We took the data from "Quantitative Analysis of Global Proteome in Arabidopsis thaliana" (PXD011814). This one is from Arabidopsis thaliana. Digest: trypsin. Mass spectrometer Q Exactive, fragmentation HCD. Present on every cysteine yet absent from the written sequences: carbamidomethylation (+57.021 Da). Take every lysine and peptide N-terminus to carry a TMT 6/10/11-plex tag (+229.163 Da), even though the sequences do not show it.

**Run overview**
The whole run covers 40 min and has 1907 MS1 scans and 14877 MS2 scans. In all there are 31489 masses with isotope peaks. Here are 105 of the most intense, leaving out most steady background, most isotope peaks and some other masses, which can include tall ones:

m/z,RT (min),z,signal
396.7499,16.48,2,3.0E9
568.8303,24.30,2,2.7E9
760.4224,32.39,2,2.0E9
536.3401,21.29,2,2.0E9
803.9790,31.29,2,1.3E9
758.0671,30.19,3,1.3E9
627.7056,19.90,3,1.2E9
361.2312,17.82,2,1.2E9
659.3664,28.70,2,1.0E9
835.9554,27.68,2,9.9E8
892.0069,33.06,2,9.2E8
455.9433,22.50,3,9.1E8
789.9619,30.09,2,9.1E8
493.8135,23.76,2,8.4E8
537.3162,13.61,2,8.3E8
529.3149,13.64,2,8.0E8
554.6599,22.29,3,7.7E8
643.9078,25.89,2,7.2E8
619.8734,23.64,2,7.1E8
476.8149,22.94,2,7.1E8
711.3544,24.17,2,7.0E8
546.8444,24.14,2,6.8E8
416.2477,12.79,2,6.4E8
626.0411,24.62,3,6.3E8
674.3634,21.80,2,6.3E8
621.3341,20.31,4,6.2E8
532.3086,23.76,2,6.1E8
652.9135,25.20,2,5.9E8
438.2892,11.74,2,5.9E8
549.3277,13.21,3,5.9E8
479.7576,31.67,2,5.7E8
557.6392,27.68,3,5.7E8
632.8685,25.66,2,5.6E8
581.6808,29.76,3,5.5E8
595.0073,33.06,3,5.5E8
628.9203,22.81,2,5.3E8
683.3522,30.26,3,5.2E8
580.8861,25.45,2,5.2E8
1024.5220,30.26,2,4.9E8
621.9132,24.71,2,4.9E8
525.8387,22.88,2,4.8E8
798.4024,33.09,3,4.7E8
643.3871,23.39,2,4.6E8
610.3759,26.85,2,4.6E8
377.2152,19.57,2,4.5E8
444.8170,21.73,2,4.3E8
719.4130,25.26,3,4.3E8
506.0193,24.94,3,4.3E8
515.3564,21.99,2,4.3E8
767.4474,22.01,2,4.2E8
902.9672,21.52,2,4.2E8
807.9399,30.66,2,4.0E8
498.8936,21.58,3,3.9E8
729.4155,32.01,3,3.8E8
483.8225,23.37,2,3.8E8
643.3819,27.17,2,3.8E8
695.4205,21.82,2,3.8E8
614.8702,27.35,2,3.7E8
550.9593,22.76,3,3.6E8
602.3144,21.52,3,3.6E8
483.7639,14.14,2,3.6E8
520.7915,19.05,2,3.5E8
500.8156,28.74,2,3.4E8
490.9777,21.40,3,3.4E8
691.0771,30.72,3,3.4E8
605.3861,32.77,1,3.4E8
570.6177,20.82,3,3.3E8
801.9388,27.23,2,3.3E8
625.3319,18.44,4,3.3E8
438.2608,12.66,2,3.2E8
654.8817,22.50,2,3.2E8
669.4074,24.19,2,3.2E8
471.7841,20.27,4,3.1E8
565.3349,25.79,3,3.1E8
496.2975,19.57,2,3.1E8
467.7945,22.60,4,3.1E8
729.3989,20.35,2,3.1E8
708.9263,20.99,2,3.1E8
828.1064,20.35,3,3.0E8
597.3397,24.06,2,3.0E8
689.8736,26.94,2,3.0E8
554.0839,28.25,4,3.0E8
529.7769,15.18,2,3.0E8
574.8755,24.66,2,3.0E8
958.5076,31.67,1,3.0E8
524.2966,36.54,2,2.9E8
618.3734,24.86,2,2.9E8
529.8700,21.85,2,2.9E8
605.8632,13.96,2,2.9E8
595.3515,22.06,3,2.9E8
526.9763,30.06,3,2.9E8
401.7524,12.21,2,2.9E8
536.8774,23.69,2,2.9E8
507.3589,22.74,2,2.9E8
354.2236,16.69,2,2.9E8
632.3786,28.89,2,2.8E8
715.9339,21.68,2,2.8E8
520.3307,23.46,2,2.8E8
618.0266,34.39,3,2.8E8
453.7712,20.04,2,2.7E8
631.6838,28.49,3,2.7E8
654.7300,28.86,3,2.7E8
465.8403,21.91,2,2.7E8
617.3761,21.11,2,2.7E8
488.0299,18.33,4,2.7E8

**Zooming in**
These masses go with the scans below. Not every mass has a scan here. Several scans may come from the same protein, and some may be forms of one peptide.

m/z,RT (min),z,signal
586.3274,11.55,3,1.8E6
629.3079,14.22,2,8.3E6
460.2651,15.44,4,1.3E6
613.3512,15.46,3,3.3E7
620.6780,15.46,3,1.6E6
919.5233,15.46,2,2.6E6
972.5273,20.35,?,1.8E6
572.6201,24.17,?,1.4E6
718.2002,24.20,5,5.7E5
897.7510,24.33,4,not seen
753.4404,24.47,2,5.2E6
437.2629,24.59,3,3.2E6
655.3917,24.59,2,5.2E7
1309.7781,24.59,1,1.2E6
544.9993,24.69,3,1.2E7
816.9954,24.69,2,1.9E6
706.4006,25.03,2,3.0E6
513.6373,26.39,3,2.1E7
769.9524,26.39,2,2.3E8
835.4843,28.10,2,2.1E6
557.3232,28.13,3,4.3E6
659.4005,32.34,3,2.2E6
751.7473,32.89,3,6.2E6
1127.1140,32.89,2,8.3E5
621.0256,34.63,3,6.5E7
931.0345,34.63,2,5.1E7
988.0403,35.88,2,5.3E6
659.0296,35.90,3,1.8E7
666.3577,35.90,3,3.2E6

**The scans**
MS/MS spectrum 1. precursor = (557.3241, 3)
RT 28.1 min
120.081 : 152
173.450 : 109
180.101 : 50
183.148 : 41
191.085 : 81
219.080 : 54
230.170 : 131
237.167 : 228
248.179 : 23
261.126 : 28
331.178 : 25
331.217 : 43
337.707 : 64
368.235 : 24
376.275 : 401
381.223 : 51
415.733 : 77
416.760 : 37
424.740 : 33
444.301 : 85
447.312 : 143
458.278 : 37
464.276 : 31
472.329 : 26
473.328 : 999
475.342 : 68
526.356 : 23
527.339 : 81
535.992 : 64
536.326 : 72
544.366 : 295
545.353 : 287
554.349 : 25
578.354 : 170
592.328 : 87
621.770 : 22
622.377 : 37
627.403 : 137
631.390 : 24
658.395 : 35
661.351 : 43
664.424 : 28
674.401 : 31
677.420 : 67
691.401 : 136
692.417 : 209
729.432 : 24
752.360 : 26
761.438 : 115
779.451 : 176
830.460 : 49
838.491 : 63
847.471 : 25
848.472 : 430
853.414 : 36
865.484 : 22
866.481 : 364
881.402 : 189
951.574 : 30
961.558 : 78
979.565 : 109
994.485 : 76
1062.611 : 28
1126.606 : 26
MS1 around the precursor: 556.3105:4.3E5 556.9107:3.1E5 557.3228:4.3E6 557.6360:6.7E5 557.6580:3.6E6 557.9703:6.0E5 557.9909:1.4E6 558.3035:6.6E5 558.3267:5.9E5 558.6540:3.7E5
Peptide: TITFSSLM[Oxidation]APK - almost certain, 99%
Matched peaks: y2 at 473.328 | b6-H2O at 848.472 | y1 at 376.275 | b6 at 866.481 | y3 at 544.366 | b3 at 545.353 | y2²⁺ at 237.167 | b4 at 692.417 | b5 at 779.451 | imm F at 120.081 | y4-CH4SO at 627.403 | y4 at 691.401 | tag ion at 230.170 | b5-H2O at 761.438 | b7 at 979.565 | b2 at 444.301 | b3-H2O at 527.339 | internal-M[Oxidation]A-CO at 191.085 | b7-H2O at 961.558 | precursor-CH4SO³⁺ iso1 at 536.326 | precursor-CH4SO³⁺ at 535.992 | a6 at 838.491 | internal-M[Oxidation]A at 219.080 | b1 at 331.217 | b4-H2O at 674.401 | a7 at 951.574 | internal-LM[Oxidation] at 261.126 | a4 at 664.424 | b8 at 1126.606 | y3-H2O at 526.356
Looks chimeric with: SFQCELVMAK, charge 3, m/z 557.64; its peaks: y2 at 447.312 | y3 at 578.354 | b3 at 592.328 | y4 at 677.420 | b4 at 752.360 | b5 at 881.402 | b6 at 994.485

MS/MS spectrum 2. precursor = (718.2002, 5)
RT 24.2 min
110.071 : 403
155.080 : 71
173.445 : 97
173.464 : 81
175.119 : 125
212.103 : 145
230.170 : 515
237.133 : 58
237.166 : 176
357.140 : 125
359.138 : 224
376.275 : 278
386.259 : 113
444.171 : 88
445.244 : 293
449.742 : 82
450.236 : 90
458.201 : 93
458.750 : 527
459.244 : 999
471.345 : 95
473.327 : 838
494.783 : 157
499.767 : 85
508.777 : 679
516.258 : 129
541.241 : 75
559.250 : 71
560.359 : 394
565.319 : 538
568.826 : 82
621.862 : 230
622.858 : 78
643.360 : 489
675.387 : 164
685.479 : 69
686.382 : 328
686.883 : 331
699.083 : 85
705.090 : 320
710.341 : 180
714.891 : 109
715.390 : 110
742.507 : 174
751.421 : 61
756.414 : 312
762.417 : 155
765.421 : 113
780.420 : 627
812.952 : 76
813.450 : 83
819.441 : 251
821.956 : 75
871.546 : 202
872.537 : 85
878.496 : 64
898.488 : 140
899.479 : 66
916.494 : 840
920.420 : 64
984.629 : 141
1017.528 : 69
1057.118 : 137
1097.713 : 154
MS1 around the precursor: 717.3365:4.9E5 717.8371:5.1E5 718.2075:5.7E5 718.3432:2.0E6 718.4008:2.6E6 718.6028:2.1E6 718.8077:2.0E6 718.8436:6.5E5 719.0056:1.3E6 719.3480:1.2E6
Peptide: ALNDHHVLLEGTLLKPNM[Oxidation]VTPGSDSPK - almost certain, 99%
Matched peaks: b6²⁺ at 459.244 | y7 at 916.494 | y2 at 473.327 | b7²⁺ at 508.777 | b5 at 780.420 | b8²⁺ at 565.319 | y7²⁺ at 458.750 | tag ion at 230.170 | b4 at 643.360 | imm H at 110.071 | y3 at 560.359 | b10²⁺ iso1 at 686.883 | b10²⁺ at 686.382 | b15³⁺ at 705.090 | b12-H2O²⁺ at 756.414 | y1 at 376.275 | y6 at 819.441 | b9²⁺ at 621.862 | internal-PNM[Oxidation] at 359.138 | y2²⁺ at 237.166 | y4 at 675.387 | y5 at 762.417 | internal-PN at 212.103 | y7-H2O at 898.488 | b15²⁺ at 1057.118 | internal-PGSD at 357.140 | b12²⁺ at 765.421 | b11²⁺ iso1 at 715.390 | b11²⁺ at 714.891 | internal-LK at 471.345 | b6-H2O²⁺ at 450.236 | internal-PGSDS at 444.171 | b7-H2O²⁺ at 499.767 | b13-NH3²⁺ at 813.450 | y7-H2O²⁺ at 449.742 | b13-H2O²⁺ at 812.952 | b13²⁺ at 821.956 | internal-PNM[Oxidation]VT at 559.250 | internal-PG at 155.080 | internal-TLLK at 685.479 | b14²⁺ at 878.496 | internal-HV at 237.133

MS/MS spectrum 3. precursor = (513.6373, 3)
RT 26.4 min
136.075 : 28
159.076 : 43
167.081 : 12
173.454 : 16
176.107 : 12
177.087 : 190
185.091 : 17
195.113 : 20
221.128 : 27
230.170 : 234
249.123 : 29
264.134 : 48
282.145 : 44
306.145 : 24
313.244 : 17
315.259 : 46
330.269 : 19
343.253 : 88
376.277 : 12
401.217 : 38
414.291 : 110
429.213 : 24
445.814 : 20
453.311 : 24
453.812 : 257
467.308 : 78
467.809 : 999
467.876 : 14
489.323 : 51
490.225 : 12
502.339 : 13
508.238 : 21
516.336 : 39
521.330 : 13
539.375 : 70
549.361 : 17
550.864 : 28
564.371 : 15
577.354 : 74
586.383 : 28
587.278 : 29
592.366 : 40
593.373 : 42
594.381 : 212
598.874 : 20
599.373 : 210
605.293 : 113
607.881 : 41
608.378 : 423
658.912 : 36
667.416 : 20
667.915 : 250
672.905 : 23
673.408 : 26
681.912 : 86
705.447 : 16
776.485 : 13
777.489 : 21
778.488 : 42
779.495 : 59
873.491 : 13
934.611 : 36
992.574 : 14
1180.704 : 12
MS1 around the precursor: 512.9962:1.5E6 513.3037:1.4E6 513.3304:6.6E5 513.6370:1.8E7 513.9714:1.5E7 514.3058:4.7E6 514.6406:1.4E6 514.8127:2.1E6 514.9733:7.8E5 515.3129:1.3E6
Peptide: IAYKPPSFTG - almost certain, 99%
Matched peaks: b4²⁺ at 467.809 | b7²⁺ at 608.378 | tag ion at 230.170 | b7-H2O²⁺ at 599.373 | y2 at 177.087 | y6 at 605.293 | b2 at 414.291 | b1 at 343.253 | b8²⁺ at 681.912 | b3 at 577.354 | internal-PPS-H2O at 264.134 | a1 at 315.259 | internal-PPS at 282.145 | y2-H2O at 159.076 | internal-AYK at 592.366 | b5²⁺ at 516.336 | b4 at 934.611 | y6-H2O at 587.278 | internal-FT at 249.123 | imm Y at 136.075 | internal-FT-CO at 221.128 | b8-H2O²⁺ iso1 at 673.408 | y3-H2O at 306.145 | internal-PPSF at 429.213 | b8-H2O²⁺ at 672.905 | y5 at 508.238 | internal-PP at 195.113 | a3 at 549.361 | internal-PS at 185.091 | internal-YK at 521.330 | y5-H2O at 490.225 | internal-PS-H2O at 167.081

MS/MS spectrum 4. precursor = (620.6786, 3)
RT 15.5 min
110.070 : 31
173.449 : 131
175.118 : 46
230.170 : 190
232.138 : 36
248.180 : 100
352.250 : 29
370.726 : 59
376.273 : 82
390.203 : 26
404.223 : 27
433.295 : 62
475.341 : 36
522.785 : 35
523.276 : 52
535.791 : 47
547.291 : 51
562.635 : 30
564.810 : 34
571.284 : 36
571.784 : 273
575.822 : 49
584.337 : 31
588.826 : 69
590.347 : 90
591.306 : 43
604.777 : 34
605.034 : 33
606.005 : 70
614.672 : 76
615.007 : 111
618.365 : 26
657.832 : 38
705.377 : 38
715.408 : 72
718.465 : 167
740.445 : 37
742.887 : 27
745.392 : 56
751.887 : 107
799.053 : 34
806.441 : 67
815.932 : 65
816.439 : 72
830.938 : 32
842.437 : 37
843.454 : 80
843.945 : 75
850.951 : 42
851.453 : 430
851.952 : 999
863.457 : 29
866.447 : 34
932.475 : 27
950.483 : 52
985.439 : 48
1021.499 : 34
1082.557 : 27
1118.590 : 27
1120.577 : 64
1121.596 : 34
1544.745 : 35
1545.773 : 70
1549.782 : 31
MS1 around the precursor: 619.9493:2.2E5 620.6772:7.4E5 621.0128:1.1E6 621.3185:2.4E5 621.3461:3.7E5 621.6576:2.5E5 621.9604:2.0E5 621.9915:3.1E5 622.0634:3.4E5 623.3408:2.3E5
Peptide: CKGNSDATLGK + a sodium ion in place of a proton (+21.982 Da) (site open) - highly likely, 90%
Matched peaks: b6²⁺ at 571.784 | tag ion at 230.170 | y5 at 718.465 | precursor-NH3³⁺ at 615.007 | y1 at 376.273 | precursor-H2O³⁺ at 614.672 | y2 at 433.295 | b9-H2O²⁺ at 705.377 | b8²⁺ at 657.832 | b10²⁺ at 742.887 | b1 at 390.203

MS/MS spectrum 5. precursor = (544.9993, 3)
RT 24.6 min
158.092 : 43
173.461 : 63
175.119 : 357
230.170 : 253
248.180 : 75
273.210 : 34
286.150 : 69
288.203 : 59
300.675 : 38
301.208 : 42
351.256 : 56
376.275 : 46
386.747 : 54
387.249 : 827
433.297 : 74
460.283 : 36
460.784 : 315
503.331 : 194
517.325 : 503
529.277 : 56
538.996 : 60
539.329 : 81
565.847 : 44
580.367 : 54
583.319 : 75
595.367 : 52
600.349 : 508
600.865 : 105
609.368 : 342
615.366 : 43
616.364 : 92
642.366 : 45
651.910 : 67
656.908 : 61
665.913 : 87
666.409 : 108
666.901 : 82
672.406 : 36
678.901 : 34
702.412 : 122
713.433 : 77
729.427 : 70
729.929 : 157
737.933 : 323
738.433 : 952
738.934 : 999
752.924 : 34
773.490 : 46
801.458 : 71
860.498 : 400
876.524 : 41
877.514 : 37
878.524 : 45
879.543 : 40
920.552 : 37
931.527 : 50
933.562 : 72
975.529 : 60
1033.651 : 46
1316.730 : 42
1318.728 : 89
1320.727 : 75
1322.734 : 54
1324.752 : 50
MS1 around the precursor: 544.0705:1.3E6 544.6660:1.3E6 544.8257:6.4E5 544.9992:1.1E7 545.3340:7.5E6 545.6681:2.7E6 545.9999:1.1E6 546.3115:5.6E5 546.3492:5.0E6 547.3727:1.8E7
Peptide: AKDFLPSLQR - almost certain, 99%
Matched peaks: b3²⁺ at 387.249 | y5 at 600.349 | b5²⁺ at 517.325 | y7 at 860.498 | y1 at 175.119 | b7²⁺ at 609.368 | b4²⁺ at 460.784 | tag ion at 230.170 | b9²⁺ at 729.929 | b8²⁺ iso1 at 666.409 | b7-NH3²⁺ at 600.865 | b8²⁺ at 665.913 | y9²⁺ at 666.901 | precursor-NH3³⁺ at 539.329 | y6 at 713.433 | y5-NH3 at 583.319 | y2-NH3 at 286.150 | b8-H2O²⁺ at 656.908 | y8 at 975.529 | precursor-H2O³⁺ at 538.996 | b5 at 1033.651 | b3 at 773.490 | b6²⁺ at 565.847 | y1-NH3 at 158.092 | b1 at 301.208 | y5²⁺ at 300.675 | b4 at 920.552 | a1 at 273.210

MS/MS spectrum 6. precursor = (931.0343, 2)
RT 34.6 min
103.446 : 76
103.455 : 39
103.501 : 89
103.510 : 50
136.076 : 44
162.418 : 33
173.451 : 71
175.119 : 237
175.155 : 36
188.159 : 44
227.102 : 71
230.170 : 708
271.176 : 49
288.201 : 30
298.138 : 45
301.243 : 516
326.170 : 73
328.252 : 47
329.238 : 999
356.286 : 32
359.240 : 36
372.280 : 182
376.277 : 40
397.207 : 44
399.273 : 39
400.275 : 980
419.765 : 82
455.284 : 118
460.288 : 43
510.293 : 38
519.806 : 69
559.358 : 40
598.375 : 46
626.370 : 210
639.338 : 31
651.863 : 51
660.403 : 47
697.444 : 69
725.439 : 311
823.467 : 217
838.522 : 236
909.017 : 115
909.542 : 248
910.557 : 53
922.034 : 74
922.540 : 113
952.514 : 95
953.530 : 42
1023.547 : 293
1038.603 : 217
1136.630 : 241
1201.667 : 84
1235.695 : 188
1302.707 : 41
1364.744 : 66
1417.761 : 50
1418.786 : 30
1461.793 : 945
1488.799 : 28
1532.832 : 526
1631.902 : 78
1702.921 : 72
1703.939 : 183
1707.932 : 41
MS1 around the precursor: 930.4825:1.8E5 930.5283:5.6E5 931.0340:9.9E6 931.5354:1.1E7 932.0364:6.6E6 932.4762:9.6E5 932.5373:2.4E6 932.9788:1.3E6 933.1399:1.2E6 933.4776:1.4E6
Peptide: VAPEVIAEYTVTALR - almost certain, 99%
Matched peaks: b1 at 329.238 | b2 at 400.275 | y13 at 1461.793 | tag ion at 230.170 | y14 at 1532.832 | a1 at 301.243 | b5 at 725.439 | y9 at 1023.547 | y10 at 1136.630 | y1 at 175.119 | b6 at 838.522 | b8 at 1038.603 | y7 at 823.467 | b4 at 626.370 | y11 at 1235.695 | a2 at 372.280 | precursor-H2O²⁺ iso1 at 922.540 | y8 at 952.514 | b9 at 1201.667 | precursor-H2O²⁺ at 922.034 | internal-PEV at 326.170 | internal-PE at 227.102 | a5 at 697.444 | y12 at 1364.744 | y2-NH3 at 271.176 | y6 at 660.403 | a4 at 598.375 | internal-APE at 298.138 | internal-APEV at 397.207 | imm Y at 136.076 | y4 at 460.288 | b10 at 1302.707 | y5 at 559.358 | internal-PEVIA at 510.293 | y3 at 359.240 | internal-PEVIAE at 639.338 | y2 at 288.201

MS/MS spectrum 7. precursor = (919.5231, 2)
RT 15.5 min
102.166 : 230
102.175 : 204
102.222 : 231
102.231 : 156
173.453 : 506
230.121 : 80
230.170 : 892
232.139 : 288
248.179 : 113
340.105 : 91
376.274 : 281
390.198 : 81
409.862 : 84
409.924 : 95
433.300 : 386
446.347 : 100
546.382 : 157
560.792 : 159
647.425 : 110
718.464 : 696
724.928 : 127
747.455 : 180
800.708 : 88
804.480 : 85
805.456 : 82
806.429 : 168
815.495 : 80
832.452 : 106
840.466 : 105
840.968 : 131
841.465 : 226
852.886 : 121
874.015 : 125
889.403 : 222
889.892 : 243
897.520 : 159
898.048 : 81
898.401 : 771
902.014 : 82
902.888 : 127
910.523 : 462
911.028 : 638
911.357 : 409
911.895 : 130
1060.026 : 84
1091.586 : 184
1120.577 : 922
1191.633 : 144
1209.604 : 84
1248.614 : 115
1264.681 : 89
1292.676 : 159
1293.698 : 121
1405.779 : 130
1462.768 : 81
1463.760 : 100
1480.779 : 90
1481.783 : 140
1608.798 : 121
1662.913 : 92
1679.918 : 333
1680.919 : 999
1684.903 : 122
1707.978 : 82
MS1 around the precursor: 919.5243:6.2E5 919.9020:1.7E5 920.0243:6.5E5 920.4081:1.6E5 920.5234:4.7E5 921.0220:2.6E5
Relative to scan 4, this peptide measures about 21.98 Da lighter. Shared peaks include that scan's b1, y1, y2 and y5. Shifted by that mass, divided by the ion's charge: scan 4's b6²⁺ to 560.792.
Peptide: CKGNSDATLGK - almost certain, 99%
Matched peaks: b6 at 1120.577 | tag ion at 230.170 | y5 at 718.464 | precursor-H2O²⁺ iso1 at 911.028 | precursor-H2O²⁺ at 910.523 | y2 at 433.300 | y1 at 376.274 | y9 at 1091.586 | b2 at 747.455 | b6²⁺ at 560.792 | b8 at 1292.676 | y3 at 546.382 | b7 at 1191.633 | y10²⁺ at 724.928 | y4 at 647.425 | b10 iso1 at 1463.760 | b3 at 804.480 | b10 at 1462.768 | b1 at 390.198 | y6-H2O at 815.495

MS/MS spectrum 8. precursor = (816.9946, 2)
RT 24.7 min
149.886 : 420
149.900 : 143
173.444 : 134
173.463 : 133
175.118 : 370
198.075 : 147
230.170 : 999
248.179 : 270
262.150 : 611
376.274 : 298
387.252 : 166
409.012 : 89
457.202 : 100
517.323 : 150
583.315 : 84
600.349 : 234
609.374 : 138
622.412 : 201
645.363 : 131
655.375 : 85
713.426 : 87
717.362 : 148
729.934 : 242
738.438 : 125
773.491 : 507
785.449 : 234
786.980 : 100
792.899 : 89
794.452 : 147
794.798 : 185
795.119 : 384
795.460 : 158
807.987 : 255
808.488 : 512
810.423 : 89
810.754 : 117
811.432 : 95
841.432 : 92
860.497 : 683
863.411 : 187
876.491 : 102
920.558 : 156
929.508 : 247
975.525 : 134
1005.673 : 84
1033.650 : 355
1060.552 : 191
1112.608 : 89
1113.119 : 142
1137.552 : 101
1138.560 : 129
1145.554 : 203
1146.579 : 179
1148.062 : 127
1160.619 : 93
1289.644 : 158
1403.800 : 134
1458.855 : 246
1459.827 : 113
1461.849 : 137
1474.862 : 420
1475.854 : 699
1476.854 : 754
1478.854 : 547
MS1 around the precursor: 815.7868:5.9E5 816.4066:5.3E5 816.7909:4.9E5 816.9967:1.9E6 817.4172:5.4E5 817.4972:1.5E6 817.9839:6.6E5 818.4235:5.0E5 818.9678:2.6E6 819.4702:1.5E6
Same neutral mass as scan 5, in a different charge state and at about the same time. The peaks in common include scan 5's b5²⁺, b7²⁺, b9²⁺, y1, y5, y6, y7 and y8.
Peptide: AKDFLPSLQR - almost certain, 99%
Matched peaks: tag ion at 230.170 | y7 at 860.497 | precursor-NH3²⁺ at 808.488 | b3 at 773.491 | y1 at 175.118 | b5 at 1033.650 | precursor-H2O²⁺ at 807.987 | b9 at 1458.855 | b9²⁺ at 729.934 | y5 at 600.349 | b4 at 920.558 | b5²⁺ at 517.323 | b7²⁺ at 609.374 | y8 at 975.525 | y6 at 713.426 | y5-NH3 at 583.315

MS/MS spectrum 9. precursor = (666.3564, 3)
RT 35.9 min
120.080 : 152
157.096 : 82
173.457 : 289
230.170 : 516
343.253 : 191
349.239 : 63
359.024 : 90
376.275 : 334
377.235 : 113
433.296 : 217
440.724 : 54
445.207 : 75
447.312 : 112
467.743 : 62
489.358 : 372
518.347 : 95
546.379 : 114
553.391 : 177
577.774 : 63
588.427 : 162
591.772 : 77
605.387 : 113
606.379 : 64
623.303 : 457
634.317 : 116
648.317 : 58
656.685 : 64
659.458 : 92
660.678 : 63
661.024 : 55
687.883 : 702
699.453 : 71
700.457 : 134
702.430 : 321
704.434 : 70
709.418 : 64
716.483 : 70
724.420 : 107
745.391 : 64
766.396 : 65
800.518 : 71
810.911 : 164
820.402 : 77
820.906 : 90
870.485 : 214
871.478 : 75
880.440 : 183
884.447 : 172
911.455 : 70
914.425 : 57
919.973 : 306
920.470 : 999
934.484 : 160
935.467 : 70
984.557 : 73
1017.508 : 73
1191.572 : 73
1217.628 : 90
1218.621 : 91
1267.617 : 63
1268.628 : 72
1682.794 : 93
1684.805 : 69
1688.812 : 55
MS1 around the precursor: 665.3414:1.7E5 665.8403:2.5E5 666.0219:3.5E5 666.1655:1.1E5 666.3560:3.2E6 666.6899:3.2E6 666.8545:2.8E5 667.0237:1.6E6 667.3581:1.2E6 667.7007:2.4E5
Peptide: no peptide assigned

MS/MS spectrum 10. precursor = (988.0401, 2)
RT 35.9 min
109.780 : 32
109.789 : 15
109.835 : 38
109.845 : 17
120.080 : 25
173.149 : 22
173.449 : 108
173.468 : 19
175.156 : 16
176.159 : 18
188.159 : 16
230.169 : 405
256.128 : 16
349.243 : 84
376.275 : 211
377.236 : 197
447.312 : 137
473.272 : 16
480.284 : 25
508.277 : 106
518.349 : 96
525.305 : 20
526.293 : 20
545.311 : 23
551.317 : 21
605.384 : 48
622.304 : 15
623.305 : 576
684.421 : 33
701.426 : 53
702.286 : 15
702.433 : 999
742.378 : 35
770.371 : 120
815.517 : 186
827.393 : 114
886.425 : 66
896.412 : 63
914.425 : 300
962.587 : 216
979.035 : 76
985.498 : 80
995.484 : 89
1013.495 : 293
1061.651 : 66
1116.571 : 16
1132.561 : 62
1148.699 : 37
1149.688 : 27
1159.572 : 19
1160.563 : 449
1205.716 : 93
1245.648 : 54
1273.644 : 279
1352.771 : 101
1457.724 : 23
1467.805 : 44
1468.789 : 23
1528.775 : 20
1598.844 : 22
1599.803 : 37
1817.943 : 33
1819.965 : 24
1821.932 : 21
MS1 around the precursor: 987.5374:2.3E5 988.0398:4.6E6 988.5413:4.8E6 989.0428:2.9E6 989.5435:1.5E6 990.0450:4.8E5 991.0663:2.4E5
Peptide: FMDFGSVFLPSAAK - almost certain, 99%
Matched peaks: y5 at 702.433 | b3 at 623.305 | b8 at 1160.563 | tag ion at 230.169 | b6 at 914.425 | b7 at 1013.495 | b9 at 1273.644 | y7 at 962.587 | y1 at 376.275 | b1 at 377.236 | y6 at 815.517 | y2 at 447.312 | b4 at 770.371 | b5 at 827.393 | b2 at 508.277 | y11 at 1352.771 | y3 at 518.349 | y10 at 1205.716 | b7-H2O at 995.484 | a1 at 349.243 | a7 at 985.498 | precursor-H2O²⁺ at 979.035 | y8 at 1061.651 | a6 at 886.425 | b6-H2O at 896.412 | a8 at 1132.561 | a9 at 1245.648 | y4 at 605.384 | y12 at 1467.805 | b13 at 1599.803 | a4 at 742.378 | y5-H2O at 684.421 | a2 at 480.284 | imm F at 120.080 | b11 at 1457.724 | y13 at 1598.844 | b12 at 1528.775 | internal-PSA at 256.128

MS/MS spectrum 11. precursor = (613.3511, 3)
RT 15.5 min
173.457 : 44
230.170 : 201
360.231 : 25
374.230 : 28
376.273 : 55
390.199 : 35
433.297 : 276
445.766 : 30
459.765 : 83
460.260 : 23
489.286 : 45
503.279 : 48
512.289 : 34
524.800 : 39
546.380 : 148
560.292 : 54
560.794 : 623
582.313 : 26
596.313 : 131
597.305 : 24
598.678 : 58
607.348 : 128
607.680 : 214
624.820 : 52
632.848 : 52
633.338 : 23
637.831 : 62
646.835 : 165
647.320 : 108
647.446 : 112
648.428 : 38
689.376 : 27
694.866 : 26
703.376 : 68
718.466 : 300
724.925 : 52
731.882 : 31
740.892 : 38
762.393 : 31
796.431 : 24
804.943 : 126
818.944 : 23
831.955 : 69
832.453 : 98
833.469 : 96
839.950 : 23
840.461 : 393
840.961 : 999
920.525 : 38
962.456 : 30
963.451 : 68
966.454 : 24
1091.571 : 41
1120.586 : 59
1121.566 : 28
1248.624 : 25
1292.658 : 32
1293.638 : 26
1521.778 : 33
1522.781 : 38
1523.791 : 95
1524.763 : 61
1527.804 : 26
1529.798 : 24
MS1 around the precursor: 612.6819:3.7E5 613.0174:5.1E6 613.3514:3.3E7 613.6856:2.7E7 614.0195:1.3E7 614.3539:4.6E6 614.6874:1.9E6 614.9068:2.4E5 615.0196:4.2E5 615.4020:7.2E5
The same neutral mass as scan 7, in a different charge state and at about the same time. The peaks in common include scan 7's b6²⁺, b8, y1, y2, y3, y5, y9 and y10²⁺.
Peptide: CKGNSDATLGK - almost certain, 99%
Matched peaks: b6²⁺ at 560.794 | y5 at 718.466 | y2 at 433.297 | precursor-NH3³⁺ at 607.680 | tag ion at 230.170 | b8²⁺ at 646.835 | y3 at 546.380 | b7²⁺ at 596.313 | precursor-H2O³⁺ at 607.348 | b4²⁺ at 459.765 | b9²⁺ at 703.376 | b8-H2O²⁺ at 637.831 | b6 at 1120.586 | y1 at 376.273 | y10²⁺ at 724.925 | b5²⁺ at 503.279 | y9 at 1091.571 | y7 at 920.525 | b1 at 390.199 | b8 at 1292.658 | b10²⁺ at 731.882 | b2²⁺ at 374.230 | b9-NH3²⁺ at 694.866

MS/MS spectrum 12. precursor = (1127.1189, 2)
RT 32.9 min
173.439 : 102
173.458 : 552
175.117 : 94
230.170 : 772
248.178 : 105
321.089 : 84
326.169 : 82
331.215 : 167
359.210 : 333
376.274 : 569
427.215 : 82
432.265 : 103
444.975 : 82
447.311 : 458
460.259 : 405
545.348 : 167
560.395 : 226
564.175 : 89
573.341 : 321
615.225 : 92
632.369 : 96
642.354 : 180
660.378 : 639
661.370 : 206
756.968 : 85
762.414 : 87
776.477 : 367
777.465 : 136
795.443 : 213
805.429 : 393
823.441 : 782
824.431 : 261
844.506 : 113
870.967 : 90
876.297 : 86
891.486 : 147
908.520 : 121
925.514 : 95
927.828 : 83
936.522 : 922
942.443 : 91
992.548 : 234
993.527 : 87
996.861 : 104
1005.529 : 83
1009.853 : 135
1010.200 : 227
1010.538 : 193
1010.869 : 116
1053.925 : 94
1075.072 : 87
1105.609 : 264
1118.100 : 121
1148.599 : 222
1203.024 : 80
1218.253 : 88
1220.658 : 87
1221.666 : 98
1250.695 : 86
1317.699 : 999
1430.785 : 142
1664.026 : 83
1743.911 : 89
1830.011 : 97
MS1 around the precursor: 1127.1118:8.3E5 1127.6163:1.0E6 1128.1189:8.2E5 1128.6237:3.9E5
Peptide: ETLSYLPDLTDSELAK - almost certain, 99%
Matched peaks: y10 at 1317.699 | b6 at 936.522 | b5 at 823.441 | tag ion at 230.170 | b4 at 660.378 | y1 at 376.274 | y2 at 447.311 | b2 at 460.259 | b5-H2O at 805.429 | y5 at 776.477 | b1 at 359.210 | b3 at 573.341 | y8 at 1105.609 | y7 at 992.548 | y3 at 560.395 | b8 at 1148.599 | a5 at 795.443 | b4-H2O at 642.354 | a3 at 545.348 | a1 at 331.215 | y6 at 891.486 | y11 at 1430.785 | precursor-H2O²⁺ at 1118.100 | a6 at 908.520 | a2 at 432.265 | y9 iso1 at 1221.666 | y9 at 1220.658 | internal-LPD at 326.169 | internal-PDLT at 427.215

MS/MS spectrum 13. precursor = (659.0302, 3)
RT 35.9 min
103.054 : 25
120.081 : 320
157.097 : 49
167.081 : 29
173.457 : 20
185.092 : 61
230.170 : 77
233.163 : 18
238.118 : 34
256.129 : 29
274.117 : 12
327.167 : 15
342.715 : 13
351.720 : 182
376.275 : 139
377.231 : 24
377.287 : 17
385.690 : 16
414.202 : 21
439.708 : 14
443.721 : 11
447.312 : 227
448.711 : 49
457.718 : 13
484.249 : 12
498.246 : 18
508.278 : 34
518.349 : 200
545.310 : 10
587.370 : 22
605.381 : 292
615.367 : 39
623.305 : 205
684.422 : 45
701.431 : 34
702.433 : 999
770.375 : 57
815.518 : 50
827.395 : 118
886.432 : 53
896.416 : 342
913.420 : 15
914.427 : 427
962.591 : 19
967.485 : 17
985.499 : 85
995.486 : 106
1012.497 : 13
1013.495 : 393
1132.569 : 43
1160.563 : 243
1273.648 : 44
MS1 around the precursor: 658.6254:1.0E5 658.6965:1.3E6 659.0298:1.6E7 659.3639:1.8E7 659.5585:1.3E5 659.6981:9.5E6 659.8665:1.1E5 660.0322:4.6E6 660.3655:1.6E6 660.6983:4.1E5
Same neutral mass as scan 10, at another charge and at about the same time. The peaks in common include that scan's b9, y1, y2, y3, y4, y5, y6 and y7.
Peptide: FMDFGSVFLPSAAK - almost certain, 99%
Matched peaks: y5 at 702.433 | b6 at 914.427 | b7 at 1013.495 | b6-H2O at 896.416 | imm F at 120.081 | y4 at 605.381 | b8 at 1160.563 | y2 at 447.312 | b3 at 623.305 | y3 at 518.349 | y5²⁺ at 351.720 | y1 at 376.275 | b5 at 827.395 | b7-H2O at 995.486 | a7 at 985.499 | tag ion at 230.170 | internal-PS at 185.092 | b4 at 770.375 | a6 at 886.432 | y6 at 815.518 | internal-PS-CO at 157.097 | y5-H2O at 684.422 | b9 at 1273.648 | a8 at 1132.569 | internal-PSA-H2O at 238.118 | b2 at 508.278 | internal-PS-H2O at 167.081 | internal-PSA at 256.129 | y4-H2O at 587.370 | y7 at 962.591 | internal-PSAA at 327.167 | y5-H2O²⁺ at 342.715

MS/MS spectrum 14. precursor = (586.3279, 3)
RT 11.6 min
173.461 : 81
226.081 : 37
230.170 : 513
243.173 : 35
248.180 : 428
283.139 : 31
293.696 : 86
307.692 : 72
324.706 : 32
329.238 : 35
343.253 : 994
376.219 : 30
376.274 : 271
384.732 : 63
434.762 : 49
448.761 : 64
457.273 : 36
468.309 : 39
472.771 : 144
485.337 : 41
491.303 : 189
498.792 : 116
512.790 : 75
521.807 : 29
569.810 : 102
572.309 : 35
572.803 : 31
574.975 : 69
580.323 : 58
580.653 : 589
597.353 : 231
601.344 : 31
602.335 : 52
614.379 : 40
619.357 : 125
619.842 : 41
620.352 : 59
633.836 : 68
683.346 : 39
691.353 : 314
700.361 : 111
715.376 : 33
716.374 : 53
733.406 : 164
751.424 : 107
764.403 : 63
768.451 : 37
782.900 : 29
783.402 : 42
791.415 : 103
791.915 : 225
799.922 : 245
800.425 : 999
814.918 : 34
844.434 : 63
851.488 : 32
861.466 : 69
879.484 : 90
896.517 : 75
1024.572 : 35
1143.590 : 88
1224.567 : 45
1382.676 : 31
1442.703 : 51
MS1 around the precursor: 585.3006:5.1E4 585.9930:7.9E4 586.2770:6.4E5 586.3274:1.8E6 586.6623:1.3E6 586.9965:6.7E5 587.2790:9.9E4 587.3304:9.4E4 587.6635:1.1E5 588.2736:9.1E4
Peptide: VREPGQQNQDK - almost certain, 99%
Matched peaks: precursor-NH3³⁺ at 580.653 | tag ion at 230.170 | b10²⁺ at 691.353 | y1 at 376.274 | b3-NH3 at 597.353 | y2 at 491.303 | y4 at 733.406 | y3 at 619.357 | b5-NH3 at 751.424 | b8²⁺ at 569.810 | b6-NH3 at 879.484 | y8 at 1143.590 | b6 at 896.517 | b7²⁺ at 512.790 | b3²⁺ at 307.692 | y5 at 861.466 | b9²⁺ at 633.836 | b6²⁺ at 448.761 | y5-NH3 at 844.434 | b5²⁺ at 384.732 | precursor-H2O³⁺ at 580.323 | y4-NH3 at 716.374 | y3-NH3 at 602.335 | b2 at 485.337 | b3 at 614.379 | b2-NH3 at 468.309 | b5 at 768.451 | b2²⁺ at 243.173 | y8²⁺ at 572.309 | b7 at 1024.572 | b1 at 329.238 | internal-PGQ at 283.139 | y3-H2O at 601.344 | b5-NH3²⁺ at 376.219

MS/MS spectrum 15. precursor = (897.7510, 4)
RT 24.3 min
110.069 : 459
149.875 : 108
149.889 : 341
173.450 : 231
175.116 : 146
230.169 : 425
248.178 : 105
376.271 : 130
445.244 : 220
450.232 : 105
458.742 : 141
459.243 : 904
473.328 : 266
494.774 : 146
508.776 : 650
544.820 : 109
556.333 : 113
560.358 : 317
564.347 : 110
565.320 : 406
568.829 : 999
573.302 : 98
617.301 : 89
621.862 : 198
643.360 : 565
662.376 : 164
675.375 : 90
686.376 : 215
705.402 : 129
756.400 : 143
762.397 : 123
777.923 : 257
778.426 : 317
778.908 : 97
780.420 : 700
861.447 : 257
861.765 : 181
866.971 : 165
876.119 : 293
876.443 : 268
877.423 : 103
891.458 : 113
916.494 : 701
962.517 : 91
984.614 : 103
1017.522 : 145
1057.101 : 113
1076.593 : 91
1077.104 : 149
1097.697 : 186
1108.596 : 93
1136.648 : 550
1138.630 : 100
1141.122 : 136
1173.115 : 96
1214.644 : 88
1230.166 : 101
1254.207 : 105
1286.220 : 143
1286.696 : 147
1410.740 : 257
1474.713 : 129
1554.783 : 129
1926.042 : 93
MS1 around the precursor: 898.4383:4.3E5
Peptide: ALNDHHVLLEGTLLKPNM[Oxidation]VTPGSDSPK via the M+1 peak - highly likely, 95%
Matched peaks: b6²⁺ at 459.243 | y7 at 916.494 | b5 at 780.420 | b7²⁺ at 508.776 | b4 at 643.360 | imm H at 110.069 | tag ion at 230.169 | b8²⁺ at 565.320 | y3 at 560.358 | y2 at 473.328 | y12-CH4SO at 1410.740 | b10²⁺ at 686.376 | b9²⁺ at 621.862 | y8 at 1017.522 | b12-H2O²⁺ at 756.400 | y20²⁺ at 1286.220 | y7²⁺ at 458.742 | y1 at 376.271 | y12 at 1474.713 | b5-H2O at 762.397 | b6-H2O²⁺ at 450.232 | y4 at 675.375

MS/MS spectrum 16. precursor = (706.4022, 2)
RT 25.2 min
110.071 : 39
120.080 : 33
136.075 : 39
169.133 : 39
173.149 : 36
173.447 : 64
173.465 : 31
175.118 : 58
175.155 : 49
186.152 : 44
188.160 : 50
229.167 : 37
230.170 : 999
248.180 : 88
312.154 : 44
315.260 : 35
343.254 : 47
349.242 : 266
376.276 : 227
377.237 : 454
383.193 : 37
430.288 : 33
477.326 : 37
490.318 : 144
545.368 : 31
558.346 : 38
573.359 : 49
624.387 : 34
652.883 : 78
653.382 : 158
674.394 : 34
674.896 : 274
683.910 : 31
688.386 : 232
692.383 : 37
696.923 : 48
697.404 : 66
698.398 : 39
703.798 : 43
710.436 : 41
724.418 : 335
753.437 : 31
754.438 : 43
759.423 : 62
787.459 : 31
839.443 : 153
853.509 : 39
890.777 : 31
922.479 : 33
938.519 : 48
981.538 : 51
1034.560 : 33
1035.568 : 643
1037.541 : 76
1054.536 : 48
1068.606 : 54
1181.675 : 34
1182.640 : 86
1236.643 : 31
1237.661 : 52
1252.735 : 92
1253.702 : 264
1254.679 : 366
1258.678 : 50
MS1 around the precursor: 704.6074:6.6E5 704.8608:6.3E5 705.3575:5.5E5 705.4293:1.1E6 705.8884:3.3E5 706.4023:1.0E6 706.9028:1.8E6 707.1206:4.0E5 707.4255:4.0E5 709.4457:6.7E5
Peptide: FPVDAYNK - almost certain, 99%
Matched peaks: tag ion at 230.170 | y7 at 1035.568 | b1 at 377.237 | y4 at 724.418 | a1 at 349.242 | b4 at 688.386 | y1 at 376.276 | y3 at 653.382 | y5 at 839.443 | y2 at 490.318 | b5 at 759.423 | b3 at 573.359 | y6 at 938.519 | internal-PVD at 312.154 | imm Y at 136.075 | internal-PVDA at 383.193 | imm F at 120.080 | b6 at 922.479 | a3 at 545.368

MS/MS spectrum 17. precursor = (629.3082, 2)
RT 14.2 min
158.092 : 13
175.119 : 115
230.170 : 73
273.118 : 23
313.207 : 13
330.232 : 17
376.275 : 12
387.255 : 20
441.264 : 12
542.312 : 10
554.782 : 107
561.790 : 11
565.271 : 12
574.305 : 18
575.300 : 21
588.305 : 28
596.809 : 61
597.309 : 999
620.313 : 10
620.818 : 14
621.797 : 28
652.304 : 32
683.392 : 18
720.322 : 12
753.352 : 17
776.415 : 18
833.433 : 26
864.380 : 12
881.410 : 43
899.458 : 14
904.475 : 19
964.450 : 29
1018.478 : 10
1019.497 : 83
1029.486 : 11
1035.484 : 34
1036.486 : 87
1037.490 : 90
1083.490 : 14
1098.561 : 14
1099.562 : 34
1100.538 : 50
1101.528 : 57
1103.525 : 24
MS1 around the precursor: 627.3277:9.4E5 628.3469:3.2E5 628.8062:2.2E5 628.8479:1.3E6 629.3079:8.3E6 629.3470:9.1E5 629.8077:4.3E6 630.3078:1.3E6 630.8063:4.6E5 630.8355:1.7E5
Peptide: M[Oxidation]QTSFGADR - highly likely, 90%
Matched peaks: precursor-CH4SO²⁺ at 597.309 | y1 at 175.119 | b8-CH4SO at 1019.497 | tag ion at 230.170 | y8 at 881.410 | y6 at 652.304 | b3-H2O at 588.305 | b6-CH4SO at 833.433 | y2-NH3 at 273.118 | b7-CH4SO at 904.475 | b5-CH4SO at 776.415 | y7 at 753.352 | b8 at 1083.490 | y1-NH3 at 158.092 | b2-CH4SO at 441.264 | y8-NH3 at 864.380 | y5 at 565.271 | b3-CH4SO at 542.312

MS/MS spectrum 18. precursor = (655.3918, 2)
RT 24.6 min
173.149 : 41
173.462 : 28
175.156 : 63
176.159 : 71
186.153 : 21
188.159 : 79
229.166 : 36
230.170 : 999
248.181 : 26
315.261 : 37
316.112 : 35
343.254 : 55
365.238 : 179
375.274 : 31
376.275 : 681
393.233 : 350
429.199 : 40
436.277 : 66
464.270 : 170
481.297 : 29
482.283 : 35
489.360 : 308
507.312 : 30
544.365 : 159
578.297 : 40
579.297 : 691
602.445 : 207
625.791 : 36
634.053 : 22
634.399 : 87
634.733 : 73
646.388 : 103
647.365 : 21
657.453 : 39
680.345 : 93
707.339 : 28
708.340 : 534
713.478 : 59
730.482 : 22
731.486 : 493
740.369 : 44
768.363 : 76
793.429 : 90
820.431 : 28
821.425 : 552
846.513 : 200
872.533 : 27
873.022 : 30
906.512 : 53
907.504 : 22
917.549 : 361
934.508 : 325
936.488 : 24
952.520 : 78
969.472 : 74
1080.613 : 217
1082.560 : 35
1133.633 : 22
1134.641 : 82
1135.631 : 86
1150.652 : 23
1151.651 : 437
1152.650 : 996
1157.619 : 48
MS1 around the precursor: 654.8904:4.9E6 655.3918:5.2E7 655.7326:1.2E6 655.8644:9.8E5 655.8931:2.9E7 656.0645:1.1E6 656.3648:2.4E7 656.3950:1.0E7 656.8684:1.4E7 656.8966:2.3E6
Peptide: YADELIK - highly likely, 95%
Matched peaks: tag ion at 230.170 | b3 at 579.297 | y1 at 376.275 | b5 at 821.425 | b4 at 708.340 | y4 at 731.486 | y6 at 917.549 | b1 at 393.233 | b6 at 934.508 | y2 at 489.360 | y3 at 602.445 | y5 at 846.513 | a1 at 365.238 | b2 at 464.270 | precursor-H2O²⁺ at 646.388 | a4 at 680.345 | a5 at 793.429 | a2 at 436.277 | y4-H2O at 713.478 | a6 at 906.512 | internal-ADEL at 429.199 | internal-ADE at 316.112

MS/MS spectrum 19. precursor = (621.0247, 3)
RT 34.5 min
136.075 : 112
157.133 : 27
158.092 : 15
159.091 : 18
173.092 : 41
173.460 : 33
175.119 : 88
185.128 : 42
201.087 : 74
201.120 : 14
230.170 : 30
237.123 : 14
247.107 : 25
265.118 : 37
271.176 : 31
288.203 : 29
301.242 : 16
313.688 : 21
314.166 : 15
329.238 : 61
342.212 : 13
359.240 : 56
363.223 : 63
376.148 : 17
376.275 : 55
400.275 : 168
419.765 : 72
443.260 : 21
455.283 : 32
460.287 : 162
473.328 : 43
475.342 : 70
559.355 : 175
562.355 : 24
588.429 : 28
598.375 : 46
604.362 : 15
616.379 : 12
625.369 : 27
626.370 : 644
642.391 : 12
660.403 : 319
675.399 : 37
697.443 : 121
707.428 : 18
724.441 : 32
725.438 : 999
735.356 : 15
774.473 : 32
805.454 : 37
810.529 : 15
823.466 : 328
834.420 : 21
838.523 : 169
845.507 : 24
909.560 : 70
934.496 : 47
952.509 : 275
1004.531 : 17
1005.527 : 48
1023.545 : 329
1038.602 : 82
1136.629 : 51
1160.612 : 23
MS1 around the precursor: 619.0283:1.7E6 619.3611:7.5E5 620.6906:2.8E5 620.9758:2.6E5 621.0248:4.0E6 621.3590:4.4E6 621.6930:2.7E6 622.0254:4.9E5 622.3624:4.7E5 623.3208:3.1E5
Same neutral mass as scan 6, at another charge and at about the same time. Shared peaks include that scan's y3, y4, y5, y6, y7, y8, y9 and y10.
Peptide: VAPEVIAEYTVTALR - almost certain, 99%
Matched peaks: b5 at 725.438 | b4 at 626.370 | y9 at 1023.545 | y7 at 823.466 | y6 at 660.403 | y8 at 952.509 | y5 at 559.355 | b6 at 838.523 | b2 at 400.275 | y4 at 460.287 | a5 at 697.443 | imm Y at 136.075 | y1 at 175.119 | b8 at 1038.602 | internal-AE at 201.087 | b7 at 909.560 | b1 at 329.238 | y3 at 359.240 | y10 at 1136.629 | y9-H2O at 1005.527 | y8-H2O at 934.496 | a4 at 598.375 | internal-IA at 185.128 | internal-TA at 173.092 | internal-YT at 265.118 | y7-H2O at 805.454 | y2-NH3 at 271.176 | tag ion at 230.170 | y2 at 288.203 | internal-IA-CO at 157.133 | internal-YT-H2O at 247.107 | y4-NH3 at 443.260 | b5-H2O at 707.428 | a1 at 301.242 | y1-NH3 at 158.092 | a6 at 810.529 | internal-YT-CO at 237.123 | y3-NH3 at 342.212 | y6-H2O at 642.391

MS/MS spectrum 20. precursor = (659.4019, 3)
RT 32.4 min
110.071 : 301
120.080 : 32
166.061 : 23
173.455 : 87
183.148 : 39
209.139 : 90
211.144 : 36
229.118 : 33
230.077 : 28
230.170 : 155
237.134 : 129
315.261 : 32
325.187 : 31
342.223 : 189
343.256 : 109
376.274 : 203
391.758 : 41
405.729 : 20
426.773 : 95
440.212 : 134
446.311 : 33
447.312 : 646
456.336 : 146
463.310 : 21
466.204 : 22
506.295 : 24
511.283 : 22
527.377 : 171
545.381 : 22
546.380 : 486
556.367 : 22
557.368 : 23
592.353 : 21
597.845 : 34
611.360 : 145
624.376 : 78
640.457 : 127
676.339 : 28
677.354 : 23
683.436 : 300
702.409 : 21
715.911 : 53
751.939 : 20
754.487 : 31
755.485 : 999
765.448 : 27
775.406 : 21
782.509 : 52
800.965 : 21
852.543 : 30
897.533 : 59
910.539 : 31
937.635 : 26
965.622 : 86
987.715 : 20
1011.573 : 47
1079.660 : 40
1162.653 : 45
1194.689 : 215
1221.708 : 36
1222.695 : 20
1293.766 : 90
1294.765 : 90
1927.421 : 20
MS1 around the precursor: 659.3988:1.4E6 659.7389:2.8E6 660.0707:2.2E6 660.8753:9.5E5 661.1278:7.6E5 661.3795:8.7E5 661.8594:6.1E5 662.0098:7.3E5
Peptide: LLALDPLNDVHVAK - almost certain, 99%
Matched peaks: b5 at 755.485 | y2 at 447.312 | y3 at 546.380 | imm H at 110.071 | y4 at 683.436 | b9 at 1194.689 | y1 at 376.274 | y4²⁺ at 342.223 | b3 at 527.377 | tag ion at 230.170 | b2 at 456.336 | y9²⁺ at 611.360 | internal-DPLN at 440.212 | internal-VH at 237.134 | b4 at 640.457 | b1 at 343.256 | internal-VH-CO at 209.139 | b10 iso1 at 1294.765 | b10 at 1293.766 | b7 at 965.622 | y6 at 897.533 | b11²⁺ at 715.911 | y5 at 782.509 | y7 at 1011.573 | y5²⁺ at 391.758 | b8 at 1079.660 | internal-PL-CO at 183.148 | internal-PL at 211.144 | y9 at 1221.708 | internal-LD at 229.118 | a1 at 315.261 | internal-PLN at 325.187 | b6 at 852.543 | internal-ND at 230.077 | internal-PLNDVH at 676.339 | b12²⁺ at 765.448 | y7²⁺ at 506.295 | internal-NDVH at 466.204 | b13²⁺ at 800.965 | y12-H2O²⁺ at 751.939

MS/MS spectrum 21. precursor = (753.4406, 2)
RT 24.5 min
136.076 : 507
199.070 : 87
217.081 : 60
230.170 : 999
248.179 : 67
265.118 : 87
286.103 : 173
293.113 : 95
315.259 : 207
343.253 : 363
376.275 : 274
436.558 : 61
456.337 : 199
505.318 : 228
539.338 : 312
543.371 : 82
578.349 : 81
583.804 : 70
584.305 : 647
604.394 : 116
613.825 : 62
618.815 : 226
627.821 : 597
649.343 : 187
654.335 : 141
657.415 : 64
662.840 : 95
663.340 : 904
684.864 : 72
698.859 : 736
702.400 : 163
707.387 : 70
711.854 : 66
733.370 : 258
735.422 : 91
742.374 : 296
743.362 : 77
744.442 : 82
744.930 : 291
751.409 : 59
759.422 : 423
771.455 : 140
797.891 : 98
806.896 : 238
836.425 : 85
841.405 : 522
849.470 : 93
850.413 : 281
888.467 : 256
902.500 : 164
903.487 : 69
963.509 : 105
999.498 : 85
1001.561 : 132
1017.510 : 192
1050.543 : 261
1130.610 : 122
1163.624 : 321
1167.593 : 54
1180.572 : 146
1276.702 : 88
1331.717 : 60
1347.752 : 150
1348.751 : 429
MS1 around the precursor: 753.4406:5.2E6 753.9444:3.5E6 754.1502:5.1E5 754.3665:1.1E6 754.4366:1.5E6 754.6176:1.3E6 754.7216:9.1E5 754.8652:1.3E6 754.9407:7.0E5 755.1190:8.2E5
Peptide: ILSNNMVEK - almost certain, 99%
Matched peaks: tag ion at 230.170 | b1 at 343.253 | y8 at 1163.624 | precursor-NH3²⁺ at 744.930 | y1 at 376.275 | y7 at 1050.543 | y2 at 505.318 | a1 at 315.259 | b2 at 456.337 | b6 at 902.500 | b5 at 771.455 | b7 at 1001.561 | b8 at 1130.610 | y3 at 604.394 | y6 at 963.509 | y5 at 849.470 | y4 at 735.422 | b3 at 543.371 | precursor-H2O²⁺ at 744.442 | b4 at 657.415

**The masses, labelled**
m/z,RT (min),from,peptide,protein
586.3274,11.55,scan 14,VREPGQQNQDK,TSN1
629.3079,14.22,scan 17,M[Oxidation]QTSFGADR,TSN1
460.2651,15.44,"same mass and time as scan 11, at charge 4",CKGNSDATLGK,FBA5
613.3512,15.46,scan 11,CKGNSDATLGK,FBA5
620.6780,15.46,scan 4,CKGNSDATLGK with a sodium ion in place of a proton (+21.982 Da); the site is not settled,FBA5
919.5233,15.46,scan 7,CKGNSDATLGK,FBA5
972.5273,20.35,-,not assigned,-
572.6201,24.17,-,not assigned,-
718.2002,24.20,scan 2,ALNDHHVLLEGTLLKPNM[Oxidation]VTPGSDSPK,FBA5
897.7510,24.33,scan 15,ALNDHHVLLEGTLLKPNM[Oxidation]VTPGSDSPK via the M+1 peak,FBA5
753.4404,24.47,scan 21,ILSNNMVEK,GLDH
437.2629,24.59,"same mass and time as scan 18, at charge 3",YADELIK,FBA5 (or a close relative)
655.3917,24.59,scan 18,YADELIK,FBA5 (or a close relative)
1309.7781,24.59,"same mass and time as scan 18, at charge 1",YADELIK,FBA5 (or a close relative)
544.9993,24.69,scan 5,AKDFLPSLQR,TSN1 (or a close relative)
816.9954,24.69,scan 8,AKDFLPSLQR,TSN1 (or a close relative)
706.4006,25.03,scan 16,FPVDAYNK,GLDH
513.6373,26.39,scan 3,IAYKPPSFTG,RBCS-1A
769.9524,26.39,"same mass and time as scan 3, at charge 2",IAYKPPSFTG,RBCS-1A
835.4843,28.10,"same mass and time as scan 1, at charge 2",TITFSSLM[Oxidation]APK,TSN1
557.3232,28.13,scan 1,TITFSSLM[Oxidation]APK,TSN1
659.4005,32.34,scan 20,LLALDPLNDVHVAK,GLDH
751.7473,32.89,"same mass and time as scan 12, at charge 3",ETLSYLPDLTDSELAK,RBCS-1A
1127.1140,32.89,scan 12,ETLSYLPDLTDSELAK,RBCS-1A
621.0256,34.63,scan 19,VAPEVIAEYTVTALR,FBA5
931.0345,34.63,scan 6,VAPEVIAEYTVTALR,FBA5
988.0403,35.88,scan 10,FMDFGSVFLPSAAK,TSN1
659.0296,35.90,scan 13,FMDFGSVFLPSAAK,TSN1
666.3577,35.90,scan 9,not assigned,-

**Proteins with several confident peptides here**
- Scans 1, 5, 8, 10, 13, 14 and 17: 5 peptides of Ribonuclease TUDOR 1 (TSN1, Q8VZG7). These scans cover residues 40-50, 116-126, 475-488, 576-585 and 682-690 of its 991 residues. 1 of the peptides could also come from a close relative.
- Scans 2, 4, 6, 7, 11, 15, 18 and 19: 4 peptides of Fructose-bisphosphate aldolase 5, cytosolic (FBA5, O65581). These scans cover residues 8-14, 211-252 and 326-336 of its 358 residues. 1 of the peptides could also come from a close relative.
- Scans 3 and 12: 2 peptides of Ribulose bisphosphate carboxylase small subunit 1A, chloroplastic (RBCS-1A, P10795). These scans cover residues 68-83 and 171-180 of its 180 residues.
- Scans 16, 20 and 21: 3 peptides of L-galactono-1,4-lactone dehydrogenase, mitochondrial (GLDH, Q9SU56). These scans cover residues 399-412, 577-584 and 594-602 of its 610 residues.